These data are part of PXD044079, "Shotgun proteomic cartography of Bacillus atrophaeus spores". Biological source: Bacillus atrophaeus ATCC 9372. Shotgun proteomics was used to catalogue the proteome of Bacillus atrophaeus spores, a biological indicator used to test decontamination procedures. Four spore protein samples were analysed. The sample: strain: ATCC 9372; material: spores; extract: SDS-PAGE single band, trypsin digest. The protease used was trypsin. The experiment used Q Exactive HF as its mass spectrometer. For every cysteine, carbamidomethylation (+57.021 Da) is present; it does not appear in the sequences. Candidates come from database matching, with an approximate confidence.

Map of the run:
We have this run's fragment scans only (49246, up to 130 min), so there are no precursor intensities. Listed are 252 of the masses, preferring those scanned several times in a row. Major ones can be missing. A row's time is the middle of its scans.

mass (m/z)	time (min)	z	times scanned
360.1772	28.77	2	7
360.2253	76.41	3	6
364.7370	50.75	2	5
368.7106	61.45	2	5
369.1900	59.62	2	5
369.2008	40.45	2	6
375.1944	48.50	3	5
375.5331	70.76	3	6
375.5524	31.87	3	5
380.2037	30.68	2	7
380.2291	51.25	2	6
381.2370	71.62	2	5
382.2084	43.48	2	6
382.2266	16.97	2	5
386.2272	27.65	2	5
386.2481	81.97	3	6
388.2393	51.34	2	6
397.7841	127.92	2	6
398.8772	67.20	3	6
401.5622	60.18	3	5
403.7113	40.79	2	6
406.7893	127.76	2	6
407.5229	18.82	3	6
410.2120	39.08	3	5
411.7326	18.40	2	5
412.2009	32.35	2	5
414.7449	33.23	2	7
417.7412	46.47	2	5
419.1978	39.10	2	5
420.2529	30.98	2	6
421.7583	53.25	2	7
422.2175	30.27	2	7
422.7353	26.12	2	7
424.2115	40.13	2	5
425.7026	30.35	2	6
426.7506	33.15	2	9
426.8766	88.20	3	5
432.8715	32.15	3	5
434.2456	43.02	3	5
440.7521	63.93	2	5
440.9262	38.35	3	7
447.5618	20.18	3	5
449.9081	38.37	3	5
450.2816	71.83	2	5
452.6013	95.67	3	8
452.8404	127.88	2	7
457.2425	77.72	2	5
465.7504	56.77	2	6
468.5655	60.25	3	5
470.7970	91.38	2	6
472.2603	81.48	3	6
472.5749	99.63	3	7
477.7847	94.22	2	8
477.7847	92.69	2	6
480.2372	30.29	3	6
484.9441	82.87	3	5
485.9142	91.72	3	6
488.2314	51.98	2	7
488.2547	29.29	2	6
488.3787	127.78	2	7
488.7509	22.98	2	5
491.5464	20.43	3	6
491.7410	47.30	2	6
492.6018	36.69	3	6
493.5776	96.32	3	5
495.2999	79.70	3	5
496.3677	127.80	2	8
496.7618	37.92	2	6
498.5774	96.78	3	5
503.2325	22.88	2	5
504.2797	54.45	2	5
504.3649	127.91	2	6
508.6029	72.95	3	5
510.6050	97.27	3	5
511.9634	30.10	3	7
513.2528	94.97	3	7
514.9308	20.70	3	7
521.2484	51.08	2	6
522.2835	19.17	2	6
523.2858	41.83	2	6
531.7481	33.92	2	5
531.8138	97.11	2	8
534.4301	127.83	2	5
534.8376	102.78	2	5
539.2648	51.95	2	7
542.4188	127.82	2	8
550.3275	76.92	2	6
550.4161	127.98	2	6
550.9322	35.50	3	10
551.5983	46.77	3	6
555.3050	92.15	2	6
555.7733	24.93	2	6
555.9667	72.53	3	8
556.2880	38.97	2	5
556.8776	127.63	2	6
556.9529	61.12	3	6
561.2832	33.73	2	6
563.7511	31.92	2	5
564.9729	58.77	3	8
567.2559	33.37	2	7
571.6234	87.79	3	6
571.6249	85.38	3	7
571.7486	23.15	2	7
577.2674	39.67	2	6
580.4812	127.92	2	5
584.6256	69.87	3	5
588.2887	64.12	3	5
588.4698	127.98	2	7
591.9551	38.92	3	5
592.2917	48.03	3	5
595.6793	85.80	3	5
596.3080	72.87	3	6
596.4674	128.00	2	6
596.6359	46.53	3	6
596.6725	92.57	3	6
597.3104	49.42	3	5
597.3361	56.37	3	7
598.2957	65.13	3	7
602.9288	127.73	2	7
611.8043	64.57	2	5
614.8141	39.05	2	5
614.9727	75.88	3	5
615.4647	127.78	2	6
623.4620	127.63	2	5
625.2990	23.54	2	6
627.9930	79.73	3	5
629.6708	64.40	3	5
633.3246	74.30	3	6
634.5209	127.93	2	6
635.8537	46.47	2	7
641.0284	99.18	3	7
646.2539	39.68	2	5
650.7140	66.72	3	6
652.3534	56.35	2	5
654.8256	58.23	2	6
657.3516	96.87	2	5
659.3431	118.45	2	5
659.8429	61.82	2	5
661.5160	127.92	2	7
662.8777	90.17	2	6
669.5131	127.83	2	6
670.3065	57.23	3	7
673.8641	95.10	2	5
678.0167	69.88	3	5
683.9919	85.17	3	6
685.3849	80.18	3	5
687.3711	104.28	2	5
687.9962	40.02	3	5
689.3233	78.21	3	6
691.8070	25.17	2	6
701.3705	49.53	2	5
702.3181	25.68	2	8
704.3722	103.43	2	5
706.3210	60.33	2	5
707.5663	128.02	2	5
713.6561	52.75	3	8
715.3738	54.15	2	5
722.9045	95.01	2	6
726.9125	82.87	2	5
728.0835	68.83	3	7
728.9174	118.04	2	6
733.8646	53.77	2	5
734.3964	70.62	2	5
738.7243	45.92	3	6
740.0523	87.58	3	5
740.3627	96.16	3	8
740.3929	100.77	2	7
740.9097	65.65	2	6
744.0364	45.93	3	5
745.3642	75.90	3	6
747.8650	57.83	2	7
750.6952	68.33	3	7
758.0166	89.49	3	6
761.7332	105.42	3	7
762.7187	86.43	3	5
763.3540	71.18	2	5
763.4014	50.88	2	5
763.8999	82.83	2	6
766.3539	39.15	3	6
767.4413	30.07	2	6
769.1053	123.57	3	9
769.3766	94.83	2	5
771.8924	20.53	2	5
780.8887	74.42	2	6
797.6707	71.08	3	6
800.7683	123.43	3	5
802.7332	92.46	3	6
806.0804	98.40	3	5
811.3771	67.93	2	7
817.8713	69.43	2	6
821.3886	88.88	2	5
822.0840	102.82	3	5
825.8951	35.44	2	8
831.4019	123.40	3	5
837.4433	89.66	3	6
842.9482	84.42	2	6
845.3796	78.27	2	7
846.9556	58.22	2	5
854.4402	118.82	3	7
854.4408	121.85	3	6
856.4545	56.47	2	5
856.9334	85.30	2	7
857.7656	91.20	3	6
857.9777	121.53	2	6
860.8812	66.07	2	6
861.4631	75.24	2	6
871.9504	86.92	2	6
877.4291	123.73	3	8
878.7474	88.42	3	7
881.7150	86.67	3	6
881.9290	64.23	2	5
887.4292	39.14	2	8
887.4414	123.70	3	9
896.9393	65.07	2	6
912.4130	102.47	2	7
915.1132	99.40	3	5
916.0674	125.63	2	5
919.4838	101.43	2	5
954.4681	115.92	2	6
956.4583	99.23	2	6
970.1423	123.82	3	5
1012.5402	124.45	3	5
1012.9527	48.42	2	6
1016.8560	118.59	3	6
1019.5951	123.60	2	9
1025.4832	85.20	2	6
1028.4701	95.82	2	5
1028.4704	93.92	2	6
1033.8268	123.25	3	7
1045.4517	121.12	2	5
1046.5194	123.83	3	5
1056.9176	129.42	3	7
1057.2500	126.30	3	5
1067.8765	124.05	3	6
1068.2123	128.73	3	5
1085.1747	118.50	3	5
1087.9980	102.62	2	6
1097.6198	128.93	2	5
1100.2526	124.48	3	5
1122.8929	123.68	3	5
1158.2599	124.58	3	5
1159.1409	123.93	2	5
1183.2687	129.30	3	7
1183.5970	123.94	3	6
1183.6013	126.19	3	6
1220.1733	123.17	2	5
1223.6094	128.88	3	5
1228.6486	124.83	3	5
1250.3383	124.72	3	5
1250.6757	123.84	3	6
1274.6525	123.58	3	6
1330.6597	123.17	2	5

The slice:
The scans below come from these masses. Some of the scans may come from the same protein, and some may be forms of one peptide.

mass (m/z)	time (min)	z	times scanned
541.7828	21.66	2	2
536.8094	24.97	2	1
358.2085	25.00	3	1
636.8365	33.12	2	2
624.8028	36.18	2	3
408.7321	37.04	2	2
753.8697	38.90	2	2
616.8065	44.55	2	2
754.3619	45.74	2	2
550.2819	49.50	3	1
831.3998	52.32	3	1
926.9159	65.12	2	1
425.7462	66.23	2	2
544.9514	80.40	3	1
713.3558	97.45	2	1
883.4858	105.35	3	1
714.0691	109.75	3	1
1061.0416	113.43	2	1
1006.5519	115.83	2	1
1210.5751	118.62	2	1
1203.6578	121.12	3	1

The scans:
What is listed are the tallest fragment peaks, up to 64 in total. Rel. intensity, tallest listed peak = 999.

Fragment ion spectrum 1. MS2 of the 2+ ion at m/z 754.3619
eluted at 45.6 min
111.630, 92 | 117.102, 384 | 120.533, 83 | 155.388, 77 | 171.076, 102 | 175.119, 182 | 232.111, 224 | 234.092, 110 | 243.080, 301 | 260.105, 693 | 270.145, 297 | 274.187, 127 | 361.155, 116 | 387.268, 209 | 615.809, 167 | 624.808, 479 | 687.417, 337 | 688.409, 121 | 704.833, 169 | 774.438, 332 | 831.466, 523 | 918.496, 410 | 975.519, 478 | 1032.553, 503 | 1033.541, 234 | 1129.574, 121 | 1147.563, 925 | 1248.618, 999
Candidate: VCTN(+0.98)GGSGSGGSVIVR
Match confidence: very high
Could also be: -
Peaks accounted for: 175.119 y1, 232.111 a2, 260.105 b2, 274.187 y2, 361.155 b3, 387.268 y3, 615.809 y14-H2O(2+), 624.808 y14(2+), 687.417 y7, 704.833 y15(2+), 774.438 y8, 831.466 y9, 918.496 y10, 975.519 y11, 1032.553 y12, 1129.574 y13-H2O, 1147.563 y13, 1248.618 y14

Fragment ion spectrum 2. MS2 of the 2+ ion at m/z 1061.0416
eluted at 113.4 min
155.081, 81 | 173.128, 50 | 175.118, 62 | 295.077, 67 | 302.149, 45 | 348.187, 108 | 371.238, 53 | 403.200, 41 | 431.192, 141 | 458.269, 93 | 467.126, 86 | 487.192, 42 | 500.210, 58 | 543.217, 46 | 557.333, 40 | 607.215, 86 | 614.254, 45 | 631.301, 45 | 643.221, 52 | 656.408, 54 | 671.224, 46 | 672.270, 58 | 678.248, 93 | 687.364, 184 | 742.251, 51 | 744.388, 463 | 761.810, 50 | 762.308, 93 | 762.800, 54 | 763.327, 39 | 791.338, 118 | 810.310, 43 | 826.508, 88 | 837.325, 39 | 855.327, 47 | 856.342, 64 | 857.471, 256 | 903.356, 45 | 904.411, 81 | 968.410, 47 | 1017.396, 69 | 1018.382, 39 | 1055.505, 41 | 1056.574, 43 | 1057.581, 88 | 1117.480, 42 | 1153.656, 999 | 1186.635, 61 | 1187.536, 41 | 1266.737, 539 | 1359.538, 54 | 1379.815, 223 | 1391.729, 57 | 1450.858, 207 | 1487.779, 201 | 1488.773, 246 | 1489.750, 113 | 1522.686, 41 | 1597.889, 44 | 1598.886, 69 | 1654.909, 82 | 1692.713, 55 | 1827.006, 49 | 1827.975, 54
Candidate: M(+15.99)M(+15.99)GDGFAILPTEGIVVSPVR
Match confidence: very high
Could also be: -
Peaks accounted for: 175.118 y1, 295.077 b2, 371.238 y3, 458.269 y4, 467.126 b4, 557.333 y5, 607.215 b6-CH4SO, 643.221 a6, 656.408 y6, 671.224 b6, 678.248 b7-CH4SO, 742.251 b7, 791.338 b8-CH4SO, 826.508 y8, 837.325 b8-H2O, 855.327 b8, 968.410 b9, 1153.656 y11, 1266.737 y12, 1379.815 y13, 1450.858 y14, 1827.006 y18
Looks chimeric with: GIPGGQM(+15.99)ANTEDVENYPGFESILGPELSNK (3+), giving 348.187 y3, 687.364 y6, 744.388 y7, 857.471 y8, 1057.581 y10, 1692.713 b16

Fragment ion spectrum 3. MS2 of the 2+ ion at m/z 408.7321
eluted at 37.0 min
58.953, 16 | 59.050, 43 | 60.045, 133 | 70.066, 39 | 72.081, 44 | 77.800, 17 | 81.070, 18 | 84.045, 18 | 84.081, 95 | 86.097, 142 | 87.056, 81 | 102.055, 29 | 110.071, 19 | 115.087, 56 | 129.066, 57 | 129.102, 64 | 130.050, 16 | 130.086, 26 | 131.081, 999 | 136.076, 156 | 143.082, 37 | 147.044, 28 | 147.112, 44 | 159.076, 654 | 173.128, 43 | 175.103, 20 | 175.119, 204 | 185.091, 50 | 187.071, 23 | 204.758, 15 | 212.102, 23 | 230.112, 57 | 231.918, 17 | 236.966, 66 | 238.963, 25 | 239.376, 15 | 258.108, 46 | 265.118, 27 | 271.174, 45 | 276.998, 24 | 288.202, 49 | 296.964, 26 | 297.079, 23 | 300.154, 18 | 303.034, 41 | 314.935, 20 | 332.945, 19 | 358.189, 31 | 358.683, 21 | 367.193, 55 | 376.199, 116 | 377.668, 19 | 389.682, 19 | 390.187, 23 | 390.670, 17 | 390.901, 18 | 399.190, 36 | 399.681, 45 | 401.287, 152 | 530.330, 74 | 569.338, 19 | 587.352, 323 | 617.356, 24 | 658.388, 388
Candidate: SAAGEIIR
Match confidence: very high
Could also be: -
Peaks accounted for: 60.045 a1, 84.045 E-H2O immonium, 86.097 L/I immonium, 102.055 E immonium, 115.087 internal-AA-CO, 129.066 internal-AG, 131.081 a2, 143.082 internal-AA, 159.076 b2, 175.119 y1, 187.071 internal-GE, 212.102 b3-H2O, 230.112 b3, 258.108 internal-AGE, 271.174 y2-NH3, 288.202 y2, 300.154 internal-GEI, 401.287 y3, 530.330 y4, 569.338 y5-H2O, 587.352 y5, 658.388 y6

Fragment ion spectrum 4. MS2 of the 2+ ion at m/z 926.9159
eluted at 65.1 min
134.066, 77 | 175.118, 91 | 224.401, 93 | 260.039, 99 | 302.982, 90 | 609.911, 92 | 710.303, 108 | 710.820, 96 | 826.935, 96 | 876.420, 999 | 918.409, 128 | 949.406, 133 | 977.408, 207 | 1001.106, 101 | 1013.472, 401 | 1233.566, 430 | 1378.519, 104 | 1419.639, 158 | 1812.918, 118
Candidate: TSSSAWGYHPQEFAER
Match confidence: high
Could also be: -
Peaks accounted for: 175.118 y1, 876.420 y7, 918.409 precursor-NH3(2+), 949.406 a9, 977.408 b9, 1013.472 y8, 1233.566 y10, 1419.639 y11

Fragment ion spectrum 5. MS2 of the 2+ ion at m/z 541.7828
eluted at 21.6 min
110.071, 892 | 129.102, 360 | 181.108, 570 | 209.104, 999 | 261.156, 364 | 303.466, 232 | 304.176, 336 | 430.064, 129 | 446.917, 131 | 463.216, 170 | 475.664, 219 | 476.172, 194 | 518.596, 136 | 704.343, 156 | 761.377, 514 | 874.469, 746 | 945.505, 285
Candidate: HAIGLQSDGGK
Match confidence: very high
Could also be: -
Peaks accounted for: 110.071 H immonium, 129.102 y1-H2O, 181.108 a2, 209.104 b2, 261.156 y3, 304.176 b3-H2O, 463.216 y5, 761.377 y8, 874.469 y9, 945.505 y10

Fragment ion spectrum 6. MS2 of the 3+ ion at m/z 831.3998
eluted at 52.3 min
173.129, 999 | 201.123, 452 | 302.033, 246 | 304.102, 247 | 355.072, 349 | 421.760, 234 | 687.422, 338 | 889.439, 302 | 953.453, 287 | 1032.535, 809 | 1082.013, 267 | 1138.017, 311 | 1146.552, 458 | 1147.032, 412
Candidate: SIEEQQNRVCTN(+0.98)GGSGSGGSVIVR
Match confidence: moderate
Could also be: SIEEQQN(+0.98)RVCTNGGSGSGGSVIVR, very low
Same sequence; the site is what is uncertain.
Peaks accounted for, assuming the first: 173.129 a2, 201.123 b2, 687.422 y7, 889.439 y18(2+), 953.453 y19(2+), 1032.535 y12, 1082.013 y21(2+), 1138.017 y22-NH3(2+), 1146.552 y22(2+)

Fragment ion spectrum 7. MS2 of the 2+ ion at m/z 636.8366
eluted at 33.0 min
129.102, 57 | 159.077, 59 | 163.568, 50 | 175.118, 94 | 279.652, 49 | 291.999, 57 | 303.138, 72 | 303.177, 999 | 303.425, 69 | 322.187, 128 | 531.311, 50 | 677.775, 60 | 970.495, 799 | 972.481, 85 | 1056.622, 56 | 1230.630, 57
Candidate: SAAGEIIRGDQR
Match confidence: high
Could also be: -
Peaks accounted for: 159.077 b2, 175.118 y1, 303.177 y2, 970.495 b10

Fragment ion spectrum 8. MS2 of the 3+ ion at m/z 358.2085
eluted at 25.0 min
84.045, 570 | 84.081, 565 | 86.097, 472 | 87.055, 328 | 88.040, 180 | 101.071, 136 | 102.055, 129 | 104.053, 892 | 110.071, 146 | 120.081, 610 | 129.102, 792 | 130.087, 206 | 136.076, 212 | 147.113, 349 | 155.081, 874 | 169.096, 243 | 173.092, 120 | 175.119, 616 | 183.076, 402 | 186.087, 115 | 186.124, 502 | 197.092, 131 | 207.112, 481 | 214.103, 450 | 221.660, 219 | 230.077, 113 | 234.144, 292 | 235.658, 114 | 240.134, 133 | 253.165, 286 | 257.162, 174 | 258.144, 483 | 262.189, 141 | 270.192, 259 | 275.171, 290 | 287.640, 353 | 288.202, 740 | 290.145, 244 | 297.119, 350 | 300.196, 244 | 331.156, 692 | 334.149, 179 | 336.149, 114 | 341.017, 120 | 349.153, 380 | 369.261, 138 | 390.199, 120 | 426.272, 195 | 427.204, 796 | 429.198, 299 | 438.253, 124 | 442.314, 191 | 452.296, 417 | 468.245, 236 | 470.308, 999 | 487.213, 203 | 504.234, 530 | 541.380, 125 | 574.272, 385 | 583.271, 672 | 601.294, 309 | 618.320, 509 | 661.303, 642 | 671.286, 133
Candidate: LRVTVNDQK
Match confidence: very high
Could also be: -
Peaks accounted for: 84.045 Q-NH3 immonium, 84.081 K-NH3 immonium, 86.097 L/I immonium, 87.055 N immonium, 88.040 D immonium, 101.071 Q immonium, 129.102 y1-H2O, 130.087 y1-NH3, 147.113 y1, 235.658 b4(2+), 253.165 b2-NH3, 257.162 y2-H2O, 258.144 y2-NH3, 270.192 b2, 275.171 y2, 369.261 b3, 390.199 y3, 442.314 a4, 452.296 b4-H2O, 470.308 b4, 487.213 y4-NH3

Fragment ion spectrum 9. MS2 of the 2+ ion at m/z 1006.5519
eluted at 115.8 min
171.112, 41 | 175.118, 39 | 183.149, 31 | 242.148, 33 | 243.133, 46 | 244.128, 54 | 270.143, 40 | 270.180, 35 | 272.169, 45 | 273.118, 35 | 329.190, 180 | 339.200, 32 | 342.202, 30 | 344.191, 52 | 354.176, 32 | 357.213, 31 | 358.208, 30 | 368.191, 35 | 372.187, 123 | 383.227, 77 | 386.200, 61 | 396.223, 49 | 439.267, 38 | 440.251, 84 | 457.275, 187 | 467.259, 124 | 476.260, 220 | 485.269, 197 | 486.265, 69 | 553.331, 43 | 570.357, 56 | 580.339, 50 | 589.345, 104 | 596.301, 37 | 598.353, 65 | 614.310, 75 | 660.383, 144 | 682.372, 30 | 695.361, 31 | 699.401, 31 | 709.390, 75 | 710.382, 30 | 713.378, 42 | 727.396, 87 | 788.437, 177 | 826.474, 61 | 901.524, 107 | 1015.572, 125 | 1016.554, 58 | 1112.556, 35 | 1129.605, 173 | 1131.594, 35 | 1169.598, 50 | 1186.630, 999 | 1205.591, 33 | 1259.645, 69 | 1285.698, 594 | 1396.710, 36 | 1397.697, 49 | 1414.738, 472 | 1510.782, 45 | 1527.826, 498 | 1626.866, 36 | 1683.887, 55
Candidate: LGASGVLEVGNNIQAIFGPR
Match confidence: very high
Could also be: -
Peaks accounted for: 171.112 b2, 175.118 y1, 242.148 b3, 243.133 internal-LE, 244.128 internal-SGV, 270.180 internal-GVL, 272.169 y2, 273.118 internal-GASG, 329.190 y3, 342.202 internal-VLE, 357.213 internal-SGVL, 358.208 a5, 368.191 b5-H2O, 386.200 b5, 457.275 a6, 467.259 b6-H2O, 476.260 y4, 485.269 b6, 570.357 a7, 580.339 b7-H2O, 589.345 y5, 598.353 b7, 660.383 y6, 699.401 a8, 709.390 b8-H2O, 727.396 b8, 788.437 y7, 826.474 b9, 901.524 y8, 1015.572 y9, 1129.605 y10, 1169.598 y11-NH3, 1186.630 y11, 1285.698 y12, 1396.710 y13-H2O, 1397.697 y13-NH3, 1414.738 y13, 1510.782 y14-NH3, 1527.826 y14, 1626.866 y15, 1683.887 b17

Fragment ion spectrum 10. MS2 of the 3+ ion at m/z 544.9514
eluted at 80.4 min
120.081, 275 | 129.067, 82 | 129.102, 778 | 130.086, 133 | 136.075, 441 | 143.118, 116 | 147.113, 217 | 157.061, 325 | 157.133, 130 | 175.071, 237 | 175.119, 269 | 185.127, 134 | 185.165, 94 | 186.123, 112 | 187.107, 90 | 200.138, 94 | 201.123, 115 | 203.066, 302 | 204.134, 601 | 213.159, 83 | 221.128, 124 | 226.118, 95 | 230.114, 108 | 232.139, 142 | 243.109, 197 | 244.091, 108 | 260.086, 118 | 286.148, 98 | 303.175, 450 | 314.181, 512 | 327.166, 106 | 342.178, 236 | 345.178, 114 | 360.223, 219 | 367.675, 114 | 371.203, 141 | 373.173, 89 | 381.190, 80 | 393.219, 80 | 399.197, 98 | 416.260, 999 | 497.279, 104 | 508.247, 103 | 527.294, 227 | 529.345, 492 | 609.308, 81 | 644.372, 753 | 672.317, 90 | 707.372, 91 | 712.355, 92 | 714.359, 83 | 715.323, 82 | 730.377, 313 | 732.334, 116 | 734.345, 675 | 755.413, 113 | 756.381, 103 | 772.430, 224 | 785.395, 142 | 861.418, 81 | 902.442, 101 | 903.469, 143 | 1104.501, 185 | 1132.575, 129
Candidate: SDGLKTQMQDIIAGR
Match confidence: very high
Could also be: -
Peaks accounted for: 129.067 internal-AG, 157.133 internal-IA-CO, 175.071 a2, 175.119 y1, 185.127 internal-IA, 203.066 b2, 230.114 internal-TQ, 232.139 y2, 244.091 internal-QD, 260.086 b3, 286.148 y3-NH3, 303.175 y3, 314.181 y6-NH3(2+), 345.178 a4, 373.173 b4, 416.260 y4, 529.345 y5, 644.372 y6, 707.372 y13-NH3(2+), 712.355 b7-H2O, 730.377 b7, 755.413 y7-NH3, 772.430 y7, 861.418 b8, 903.469 y8, 1104.501 b10, 1132.575 y10

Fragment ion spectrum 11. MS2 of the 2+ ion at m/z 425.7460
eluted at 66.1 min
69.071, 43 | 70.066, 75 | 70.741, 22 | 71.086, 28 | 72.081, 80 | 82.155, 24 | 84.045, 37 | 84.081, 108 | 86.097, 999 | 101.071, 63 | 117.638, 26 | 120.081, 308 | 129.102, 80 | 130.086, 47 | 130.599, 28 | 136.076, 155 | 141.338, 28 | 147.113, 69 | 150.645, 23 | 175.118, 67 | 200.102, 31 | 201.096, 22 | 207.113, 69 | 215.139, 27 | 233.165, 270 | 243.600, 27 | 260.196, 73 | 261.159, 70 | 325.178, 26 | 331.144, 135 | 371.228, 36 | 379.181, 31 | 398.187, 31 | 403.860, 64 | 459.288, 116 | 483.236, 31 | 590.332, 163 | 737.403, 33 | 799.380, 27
Candidate: IFMAQIK
Match confidence: very high
Could also be: -
Peaks accounted for: 84.045 Q-NH3 immonium, 84.081 K-NH3 immonium, 86.097 L/I immonium, 101.071 Q immonium, 120.081 F immonium, 129.102 y1-H2O, 130.086 y1-NH3, 147.113 y1, 200.102 internal-AQ, 233.165 a2, 260.196 y2, 261.159 b2, 331.144 internal-MAQ, 371.228 y3-NH3, 459.288 y4, 590.332 y5, 737.403 y6

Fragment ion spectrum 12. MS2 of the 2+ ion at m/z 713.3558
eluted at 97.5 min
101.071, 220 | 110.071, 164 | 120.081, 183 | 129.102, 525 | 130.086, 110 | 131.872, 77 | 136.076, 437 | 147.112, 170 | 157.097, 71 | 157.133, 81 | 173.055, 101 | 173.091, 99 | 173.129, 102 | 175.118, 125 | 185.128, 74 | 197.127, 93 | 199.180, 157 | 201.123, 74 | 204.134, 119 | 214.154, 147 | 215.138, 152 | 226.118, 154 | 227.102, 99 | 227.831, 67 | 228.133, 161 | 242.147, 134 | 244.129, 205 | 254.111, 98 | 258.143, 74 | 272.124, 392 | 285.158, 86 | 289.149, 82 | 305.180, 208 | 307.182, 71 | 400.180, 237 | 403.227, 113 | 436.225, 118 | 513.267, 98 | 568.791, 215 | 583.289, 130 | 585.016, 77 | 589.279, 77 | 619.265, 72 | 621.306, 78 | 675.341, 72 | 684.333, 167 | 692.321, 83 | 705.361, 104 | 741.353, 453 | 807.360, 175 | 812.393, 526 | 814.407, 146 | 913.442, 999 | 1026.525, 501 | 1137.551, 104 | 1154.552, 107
Candidate: DGVQLTAGTFMTGK
Match confidence: very high
Could also be: -
Peaks accounted for: 101.071 Q immonium, 120.081 F immonium, 129.102 y1-H2O, 130.086 y1-NH3, 147.112 y1, 157.097 internal-GV, 173.055 b2, 173.091 internal-TA, 197.127 internal-LT-H2O, 204.134 y2, 214.154 internal-QL-CO, 215.138 internal-LT, 228.133 internal-VQ, 242.147 internal-QL, 244.129 a3, 254.111 b3-H2O, 272.124 b3, 305.180 y3, 400.180 b4, 436.225 y4, 513.267 b5, 568.791 y11-H2O(2+), 583.289 y5, 684.333 y6, 741.353 y7, 812.393 y8, 913.442 y9, 1026.525 y10, 1137.551 y11-NH3

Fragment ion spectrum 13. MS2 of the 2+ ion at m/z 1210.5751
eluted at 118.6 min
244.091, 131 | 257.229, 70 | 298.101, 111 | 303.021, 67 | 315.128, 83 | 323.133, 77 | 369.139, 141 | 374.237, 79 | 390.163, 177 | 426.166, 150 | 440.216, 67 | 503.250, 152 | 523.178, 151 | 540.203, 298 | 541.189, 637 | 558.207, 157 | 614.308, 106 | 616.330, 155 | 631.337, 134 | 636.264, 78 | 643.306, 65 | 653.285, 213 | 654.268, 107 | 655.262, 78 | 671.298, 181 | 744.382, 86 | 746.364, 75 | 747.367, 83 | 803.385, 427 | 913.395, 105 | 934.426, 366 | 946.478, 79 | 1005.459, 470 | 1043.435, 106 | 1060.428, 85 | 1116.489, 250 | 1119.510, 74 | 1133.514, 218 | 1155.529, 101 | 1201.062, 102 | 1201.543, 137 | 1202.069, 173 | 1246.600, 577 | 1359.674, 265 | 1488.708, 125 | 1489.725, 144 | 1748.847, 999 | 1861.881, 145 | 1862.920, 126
Candidate: QGEAGDLPYEILQAMGDQENIK via the M+1 peak
Match confidence: very high
Could also be: -
Peaks accounted for: 244.091 internal-DQ, 298.101 b3-NH3, 315.128 b3, 369.139 b4-NH3, 374.237 y3, 390.163 internal-PYE, 503.250 internal-LPYE, 540.203 b6-H2O, 541.189 b6-NH3, 558.207 b6, 614.308 y5-NH3, 616.330 internal-PYEIL, 631.337 y5, 653.285 b7-H2O, 654.268 b7-NH3, 671.298 b7, 744.382 internal-PYEILQ, 746.364 y6, 747.367 y6 isotope, 803.385 y7, 913.395 b9-H2O, 934.426 y8, 1005.459 y9, 1043.435 b10-NH3, 1116.489 y10-NH3, 1133.514 y10, 1155.529 b11-H2O, 1201.062 precursor-H2O(2+), 1201.543 precursor-NH3(2+), 1246.600 y11, 1359.674 y12, 1488.708 y13, 1748.847 y15

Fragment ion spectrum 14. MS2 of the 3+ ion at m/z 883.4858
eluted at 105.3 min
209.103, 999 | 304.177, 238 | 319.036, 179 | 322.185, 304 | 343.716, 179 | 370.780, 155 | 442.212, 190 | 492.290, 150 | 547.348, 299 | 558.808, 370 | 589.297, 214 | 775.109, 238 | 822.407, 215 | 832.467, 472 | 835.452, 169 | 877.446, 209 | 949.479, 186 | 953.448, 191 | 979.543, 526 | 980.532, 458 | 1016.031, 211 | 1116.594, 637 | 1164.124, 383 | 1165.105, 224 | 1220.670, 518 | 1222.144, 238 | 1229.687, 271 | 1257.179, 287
Candidate: HAIGLQSDGGKEILIHFGIDTVSLK
Match confidence: high
Could also be: -
Peaks accounted for: 209.103 b2, 304.177 b3-H2O, 322.185 b3, 492.290 b5, 547.348 y5, 558.808 y10(2+), 822.407 b8, 832.467 y8, 835.452 b16(2+), 979.543 y9, 1116.594 y10, 1164.124 y22(2+), 1220.670 y23(2+), 1229.687 y11

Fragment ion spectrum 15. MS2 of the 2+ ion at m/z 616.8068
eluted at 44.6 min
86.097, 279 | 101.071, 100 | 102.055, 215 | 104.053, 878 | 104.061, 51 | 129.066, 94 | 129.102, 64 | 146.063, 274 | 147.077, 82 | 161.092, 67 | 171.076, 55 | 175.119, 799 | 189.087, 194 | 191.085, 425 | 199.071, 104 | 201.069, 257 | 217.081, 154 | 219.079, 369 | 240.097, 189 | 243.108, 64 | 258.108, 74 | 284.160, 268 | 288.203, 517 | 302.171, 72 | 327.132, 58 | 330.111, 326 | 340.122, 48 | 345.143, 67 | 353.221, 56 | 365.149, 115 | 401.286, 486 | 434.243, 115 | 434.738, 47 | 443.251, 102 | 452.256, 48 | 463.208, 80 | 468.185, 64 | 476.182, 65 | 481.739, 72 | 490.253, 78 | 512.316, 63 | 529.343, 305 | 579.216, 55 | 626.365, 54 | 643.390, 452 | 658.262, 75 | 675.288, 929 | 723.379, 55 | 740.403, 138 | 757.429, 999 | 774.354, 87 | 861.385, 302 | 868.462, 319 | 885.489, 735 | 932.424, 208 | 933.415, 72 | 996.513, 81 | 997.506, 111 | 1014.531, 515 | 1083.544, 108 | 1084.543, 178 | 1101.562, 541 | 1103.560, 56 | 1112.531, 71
Candidate: MSEQNNQLLR
Match confidence: very high
Could also be: -
Peaks accounted for: 86.097 L/I immonium, 101.071 Q immonium, 102.055 E immonium, 104.053 M immonium, 175.119 y1, 191.085 a2, 199.071 internal-SE-H2O, 201.069 b2-H2O, 217.081 internal-SE, 219.079 b2, 240.097 internal-EQ-H2O, 243.108 internal-QN, 258.108 internal-EQ, 288.203 y2, 327.132 internal-SEQ-H2O, 330.111 b3-H2O, 345.143 internal-SEQ, 401.286 y3, 434.738 y7-NH3(2+), 443.251 y7(2+), 476.182 b4, 512.316 y4-NH3, 529.343 y4, 626.365 y5-NH3, 643.390 y5, 740.403 y6-NH3, 757.429 y6, 868.462 y7-NH3, 885.489 y7, 996.513 y8-H2O, 997.506 y8-NH3, 1014.531 y8, 1083.544 y9-H2O, 1084.543 y9-NH3, 1101.562 y9
Looks chimeric with: STLASVPDCQR (2+), giving 189.087 b2, 302.171 b3, 463.208 y3, 675.288 y5, 774.354 y6, 861.385 y7, 932.424 y8

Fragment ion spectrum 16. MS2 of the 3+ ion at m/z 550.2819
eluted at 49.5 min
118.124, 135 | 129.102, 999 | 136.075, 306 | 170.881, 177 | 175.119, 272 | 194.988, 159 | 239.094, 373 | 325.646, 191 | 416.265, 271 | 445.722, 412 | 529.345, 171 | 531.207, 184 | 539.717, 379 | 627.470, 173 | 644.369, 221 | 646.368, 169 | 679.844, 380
Compared with scan 10, the neutral mass is about 15.99 Da heavier. The peaks in common include that scan's y1, y4, y5 and y6.
Candidate: SDGLKTQM(+15.99)QDIIAGR
Match confidence: high
Could also be: -
Peaks accounted for: 175.119 y1, 416.265 y4, 529.345 y5, 644.369 y6

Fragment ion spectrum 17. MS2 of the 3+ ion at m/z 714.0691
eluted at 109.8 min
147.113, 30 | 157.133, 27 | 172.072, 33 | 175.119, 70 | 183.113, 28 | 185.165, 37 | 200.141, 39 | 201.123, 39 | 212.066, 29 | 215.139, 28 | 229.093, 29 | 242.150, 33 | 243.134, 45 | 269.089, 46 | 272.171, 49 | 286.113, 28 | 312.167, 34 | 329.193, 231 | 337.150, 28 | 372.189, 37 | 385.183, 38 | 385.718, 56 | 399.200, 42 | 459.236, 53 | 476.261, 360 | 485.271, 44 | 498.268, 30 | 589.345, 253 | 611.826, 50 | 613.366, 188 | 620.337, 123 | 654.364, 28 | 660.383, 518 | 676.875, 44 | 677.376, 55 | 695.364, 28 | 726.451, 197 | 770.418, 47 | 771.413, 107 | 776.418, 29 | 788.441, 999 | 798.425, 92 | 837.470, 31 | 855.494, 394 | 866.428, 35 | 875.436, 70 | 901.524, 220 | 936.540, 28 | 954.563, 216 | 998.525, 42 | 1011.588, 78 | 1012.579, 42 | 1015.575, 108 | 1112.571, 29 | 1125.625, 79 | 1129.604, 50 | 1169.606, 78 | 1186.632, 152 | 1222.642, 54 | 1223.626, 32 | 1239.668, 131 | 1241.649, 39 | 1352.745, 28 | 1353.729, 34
Compared with scan 9, the neutral mass is about 128.10 Da heavier. The peaks in common include scan 9's y4, y5, y6, y7, y8, y9, y10 and y11. Shifted by that mass: that scan's b6 to 613.366 (b7 here), b7 to 726.451 (b8 here), b8 to 855.494 (b9 here), b9 to 954.563 (b10 here).
Candidate: KLGASGVLEVGNNIQAIFGPR
Match confidence: very high
Could also be: -
Peaks accounted for: 172.072 internal-GN, 175.119 y1, 215.139 internal-LE-CO, 229.093 internal-NN, 242.150 internal-IQ, 243.134 internal-LE, 272.171 y2, 286.113 internal-GNN, 312.167 y3-NH3, 329.193 y3, 385.183 internal-VGNN, 399.200 internal-GNNI, 459.236 y4-NH3, 476.261 y4, 589.345 y5, 611.826 b13-NH3(2+), 613.366 b7, 620.337 b13(2+), 660.383 y6, 676.875 b14(2+), 677.376 b14(2+) isotope, 726.451 b8, 771.413 y7-NH3, 788.441 y7, 855.494 b9, 901.524 y8, 954.563 b10, 1011.588 b11, 1015.575 y9, 1125.625 b12, 1129.604 y10, 1169.606 y11-NH3, 1186.632 y11, 1222.642 b13-NH3, 1239.668 b13, 1352.745 b14

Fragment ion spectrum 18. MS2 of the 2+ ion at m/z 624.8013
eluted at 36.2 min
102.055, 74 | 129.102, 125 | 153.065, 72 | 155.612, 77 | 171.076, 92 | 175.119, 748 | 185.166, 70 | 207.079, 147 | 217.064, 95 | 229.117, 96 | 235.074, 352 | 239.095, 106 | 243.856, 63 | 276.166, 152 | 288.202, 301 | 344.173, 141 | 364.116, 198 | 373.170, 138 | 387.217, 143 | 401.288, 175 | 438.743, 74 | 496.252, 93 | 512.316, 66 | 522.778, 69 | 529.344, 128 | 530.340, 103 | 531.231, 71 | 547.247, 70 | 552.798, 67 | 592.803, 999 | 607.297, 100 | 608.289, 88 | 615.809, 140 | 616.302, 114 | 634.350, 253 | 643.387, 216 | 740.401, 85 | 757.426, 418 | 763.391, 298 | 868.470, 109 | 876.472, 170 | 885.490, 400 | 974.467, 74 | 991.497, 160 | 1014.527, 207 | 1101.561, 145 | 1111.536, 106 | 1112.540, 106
Against scan 15, the neutral mass is about 15.99 Da heavier. Recurring here: scan 15's y2, y3, y4, y5, y6, y7, y8 and y9. Moved by the same mass: scan 15's b2 to 235.074.
Candidate: M(+15.99)SEQNNQLLR
Match confidence: very high
Could also be: -
Peaks accounted for: 102.055 E immonium, 171.076 b2-CH4SO, 175.119 y1, 207.079 a2, 217.064 b2-H2O, 235.074 b2, 288.202 y2, 364.116 b3, 401.288 y3, 512.316 y4-NH3, 529.344 y4, 592.803 precursor-CH4SO(2+), 643.387 y5, 740.401 y6-NH3, 757.426 y6, 885.490 y7, 1014.527 y8, 1101.561 y9

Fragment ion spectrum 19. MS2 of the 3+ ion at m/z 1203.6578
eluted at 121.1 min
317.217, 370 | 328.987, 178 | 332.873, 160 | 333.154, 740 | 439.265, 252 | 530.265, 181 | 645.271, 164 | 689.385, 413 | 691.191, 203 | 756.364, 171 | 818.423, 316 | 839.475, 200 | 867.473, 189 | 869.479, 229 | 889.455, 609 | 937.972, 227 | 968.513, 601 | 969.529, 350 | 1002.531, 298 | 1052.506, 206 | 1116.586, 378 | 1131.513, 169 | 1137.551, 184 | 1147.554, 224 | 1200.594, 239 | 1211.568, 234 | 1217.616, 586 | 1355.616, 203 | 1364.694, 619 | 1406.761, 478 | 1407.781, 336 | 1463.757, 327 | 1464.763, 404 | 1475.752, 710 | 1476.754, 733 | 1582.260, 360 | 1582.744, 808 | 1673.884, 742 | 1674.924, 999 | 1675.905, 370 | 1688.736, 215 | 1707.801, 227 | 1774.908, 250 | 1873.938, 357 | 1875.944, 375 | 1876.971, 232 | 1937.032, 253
Candidate: LLEVDLDAVKPNVPSLMTPIVFTNLAEGESVGIK
Match confidence: high
Could also be: -
Peaks accounted for: 317.217 y3, 689.385 y7, 818.423 y8, 889.455 y9, 968.513 b9, 1002.531 y10, 1116.586 y11, 1200.594 y12-NH3, 1217.616 y12, 1364.694 y13, 1406.761 b13, 1463.757 y14, 1464.763 y14 isotope, 1673.884 y16, 1774.908 y17

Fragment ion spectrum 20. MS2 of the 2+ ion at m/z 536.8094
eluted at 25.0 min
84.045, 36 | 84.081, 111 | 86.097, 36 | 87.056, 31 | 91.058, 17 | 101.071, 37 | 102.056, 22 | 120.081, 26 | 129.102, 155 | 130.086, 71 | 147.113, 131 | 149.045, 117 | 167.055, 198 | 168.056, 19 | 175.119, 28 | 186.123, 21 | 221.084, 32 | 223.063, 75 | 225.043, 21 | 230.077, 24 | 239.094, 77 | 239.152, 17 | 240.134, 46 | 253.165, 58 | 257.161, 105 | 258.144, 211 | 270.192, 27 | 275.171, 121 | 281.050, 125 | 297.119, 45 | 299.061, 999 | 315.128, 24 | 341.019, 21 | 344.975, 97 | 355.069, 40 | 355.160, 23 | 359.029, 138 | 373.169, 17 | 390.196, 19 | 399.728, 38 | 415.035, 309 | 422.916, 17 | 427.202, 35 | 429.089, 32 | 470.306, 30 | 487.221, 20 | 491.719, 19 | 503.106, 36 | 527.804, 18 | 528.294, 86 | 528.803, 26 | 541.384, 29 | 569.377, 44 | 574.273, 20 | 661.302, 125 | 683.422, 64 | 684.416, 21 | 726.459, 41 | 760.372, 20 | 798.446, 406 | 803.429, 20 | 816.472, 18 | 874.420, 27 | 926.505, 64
The same neutral mass as scan 8, in a different charge state and at about the same time. Recurring here: that scan's b2, b4, y1, y2 and y3.
Candidate: LRVTVNDQK
Match confidence: very high
Could also be: -
Peaks accounted for: 84.045 Q-NH3 immonium, 84.081 K-NH3 immonium, 86.097 L/I immonium, 87.056 N immonium, 101.071 Q immonium, 129.102 y1-H2O, 130.086 y1-NH3, 147.113 y1, 253.165 b2-NH3, 257.161 y2-H2O, 258.144 y2-NH3, 270.192 b2, 275.171 y2, 373.169 y3-NH3, 390.196 y3, 399.728 b7(2+), 470.306 b4, 527.804 precursor-H2O(2+), 528.294 precursor-NH3(2+), 541.384 a5, 569.377 b5, 683.422 b6, 798.446 b7, 803.429 y7, 926.505 b8
Looks chimeric with: EANVSFHDR (2+), giving 175.119 y1, 315.128 b3, 427.202 y3, 574.273 y4, 661.302 y5, 760.372 y6, 874.420 y7

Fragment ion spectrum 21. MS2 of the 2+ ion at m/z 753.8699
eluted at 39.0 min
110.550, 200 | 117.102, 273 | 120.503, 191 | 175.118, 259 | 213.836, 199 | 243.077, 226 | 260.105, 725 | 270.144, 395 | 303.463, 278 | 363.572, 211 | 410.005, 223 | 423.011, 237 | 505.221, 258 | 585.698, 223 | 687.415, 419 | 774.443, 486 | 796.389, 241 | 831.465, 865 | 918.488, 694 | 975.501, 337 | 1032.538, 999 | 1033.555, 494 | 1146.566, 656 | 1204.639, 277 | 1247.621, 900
Relative to scan 1, this peptide measures about 0.98 Da lighter. The peaks in common include that scan's b2, y1, y7, y8, y9, y10 and y12. Shifted by that mass: that scan's y14 to 1247.621.
Candidate: VCTNGGSGSGGSVIVR
Match confidence: very high
Could also be: -
Peaks accounted for: 175.118 y1, 260.105 b2, 687.415 y7, 774.443 y8, 831.465 y9, 918.488 y10, 1032.538 y12, 1247.621 y14

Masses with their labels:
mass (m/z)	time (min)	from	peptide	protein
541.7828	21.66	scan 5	HAIGLQSDGGK	PTS system glucose-specific transporter subunit IICBA (A0ABM5LVL4)
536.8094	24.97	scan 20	LRVTVNDQK	PTS system glucose-specific transporter subunit IICBA (A0ABM5LVL4)
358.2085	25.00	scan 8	LRVTVNDQK	PTS system glucose-specific transporter subunit IICBA (A0ABM5LVL4)
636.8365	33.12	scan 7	SAAGEIIRGDQR	PTS system glucose-specific transporter subunit IICBA (A0ABM5LVL4)
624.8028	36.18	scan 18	M(+15.99)SEQNNQLLR	YkzH (A0ABM5LV36)
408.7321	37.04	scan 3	SAAGEIIR	PTS system glucose-specific transporter subunit IICBA (A0ABM5LVL4)
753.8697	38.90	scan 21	VCTNGGSGSGGSVIVR	YkzH (A0ABM5LV36)
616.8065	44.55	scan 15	MSEQNNQLLR	YkzH (A0ABM5LV36)
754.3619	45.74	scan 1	VCTN(+0.98)GGSGSGGSVIVR	YkzH (A0ABM5LV36)
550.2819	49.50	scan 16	SDGLKTQM(+15.99)QDIIAGR	PTS system glucose-specific transporter subunit IICBA (A0ABM5LVL4)
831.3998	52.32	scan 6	SIEEQQNRVCTN(+0.98)GGSGSGGSVIVR (site uncertain)	YkzH (A0ABM5LV36)
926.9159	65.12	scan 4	TSSSAWGYHPQEFAER	YkzH (A0ABM5LV36)
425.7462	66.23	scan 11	IFMAQIK	PTS system glucose-specific transporter subunit IICBA (A0ABM5LVL4)
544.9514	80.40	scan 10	SDGLKTQMQDIIAGR	PTS system glucose-specific transporter subunit IICBA (A0ABM5LVL4)
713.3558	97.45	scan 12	DGVQLTAGTFMTGK	PTS system glucose-specific transporter subunit IICBA (A0ABM5LVL4)
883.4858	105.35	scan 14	HAIGLQSDGGKEILIHFGIDTVSLK	PTS system glucose-specific transporter subunit IICBA (A0ABM5LVL4)
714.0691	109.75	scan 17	KLGASGVLEVGNNIQAIFGPR	PTS system glucose-specific transporter subunit IICBA (A0ABM5LVL4)
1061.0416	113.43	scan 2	M(+15.99)M(+15.99)GDGFAILPTEGIVVSPVR	PTS system glucose-specific transporter subunit IICBA (A0ABM5LVL4)
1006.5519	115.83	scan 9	LGASGVLEVGNNIQAIFGPR	PTS system glucose-specific transporter subunit IICBA (A0ABM5LVL4)
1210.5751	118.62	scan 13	QGEAGDLPYEILQAMGDQENIK via the M+1 peak	PTS system glucose-specific transporter subunit IICBA (A0ABM5LVL4)
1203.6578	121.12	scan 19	LLEVDLDAVKPNVPSLMTPIVFTNLAEGESVGIK	PTS system glucose-specific transporter subunit IICBA (A0ABM5LVL4)

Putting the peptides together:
- Scans 1, 4, 6, 15, 18 and 21: 4 peptides of YkzH (BATR1942_03695, A0ABM5LV36). These scans cover residues 16-31 and 45-78 of its 79 residues.
- Scans 2, 3, 5, 7, 8, 9, 10, 11, 12, 13, 14, 16, 17, 19 and 20: 13 peptides of PTS system glucose-specific transporter subunit IICBA (BATR1942_04710, A0ABM5LVL4). These scans cover residues 255-287, 435-456, 465-473, 482-517, 575-594, 605-629 and 649-682 of its 699 residues.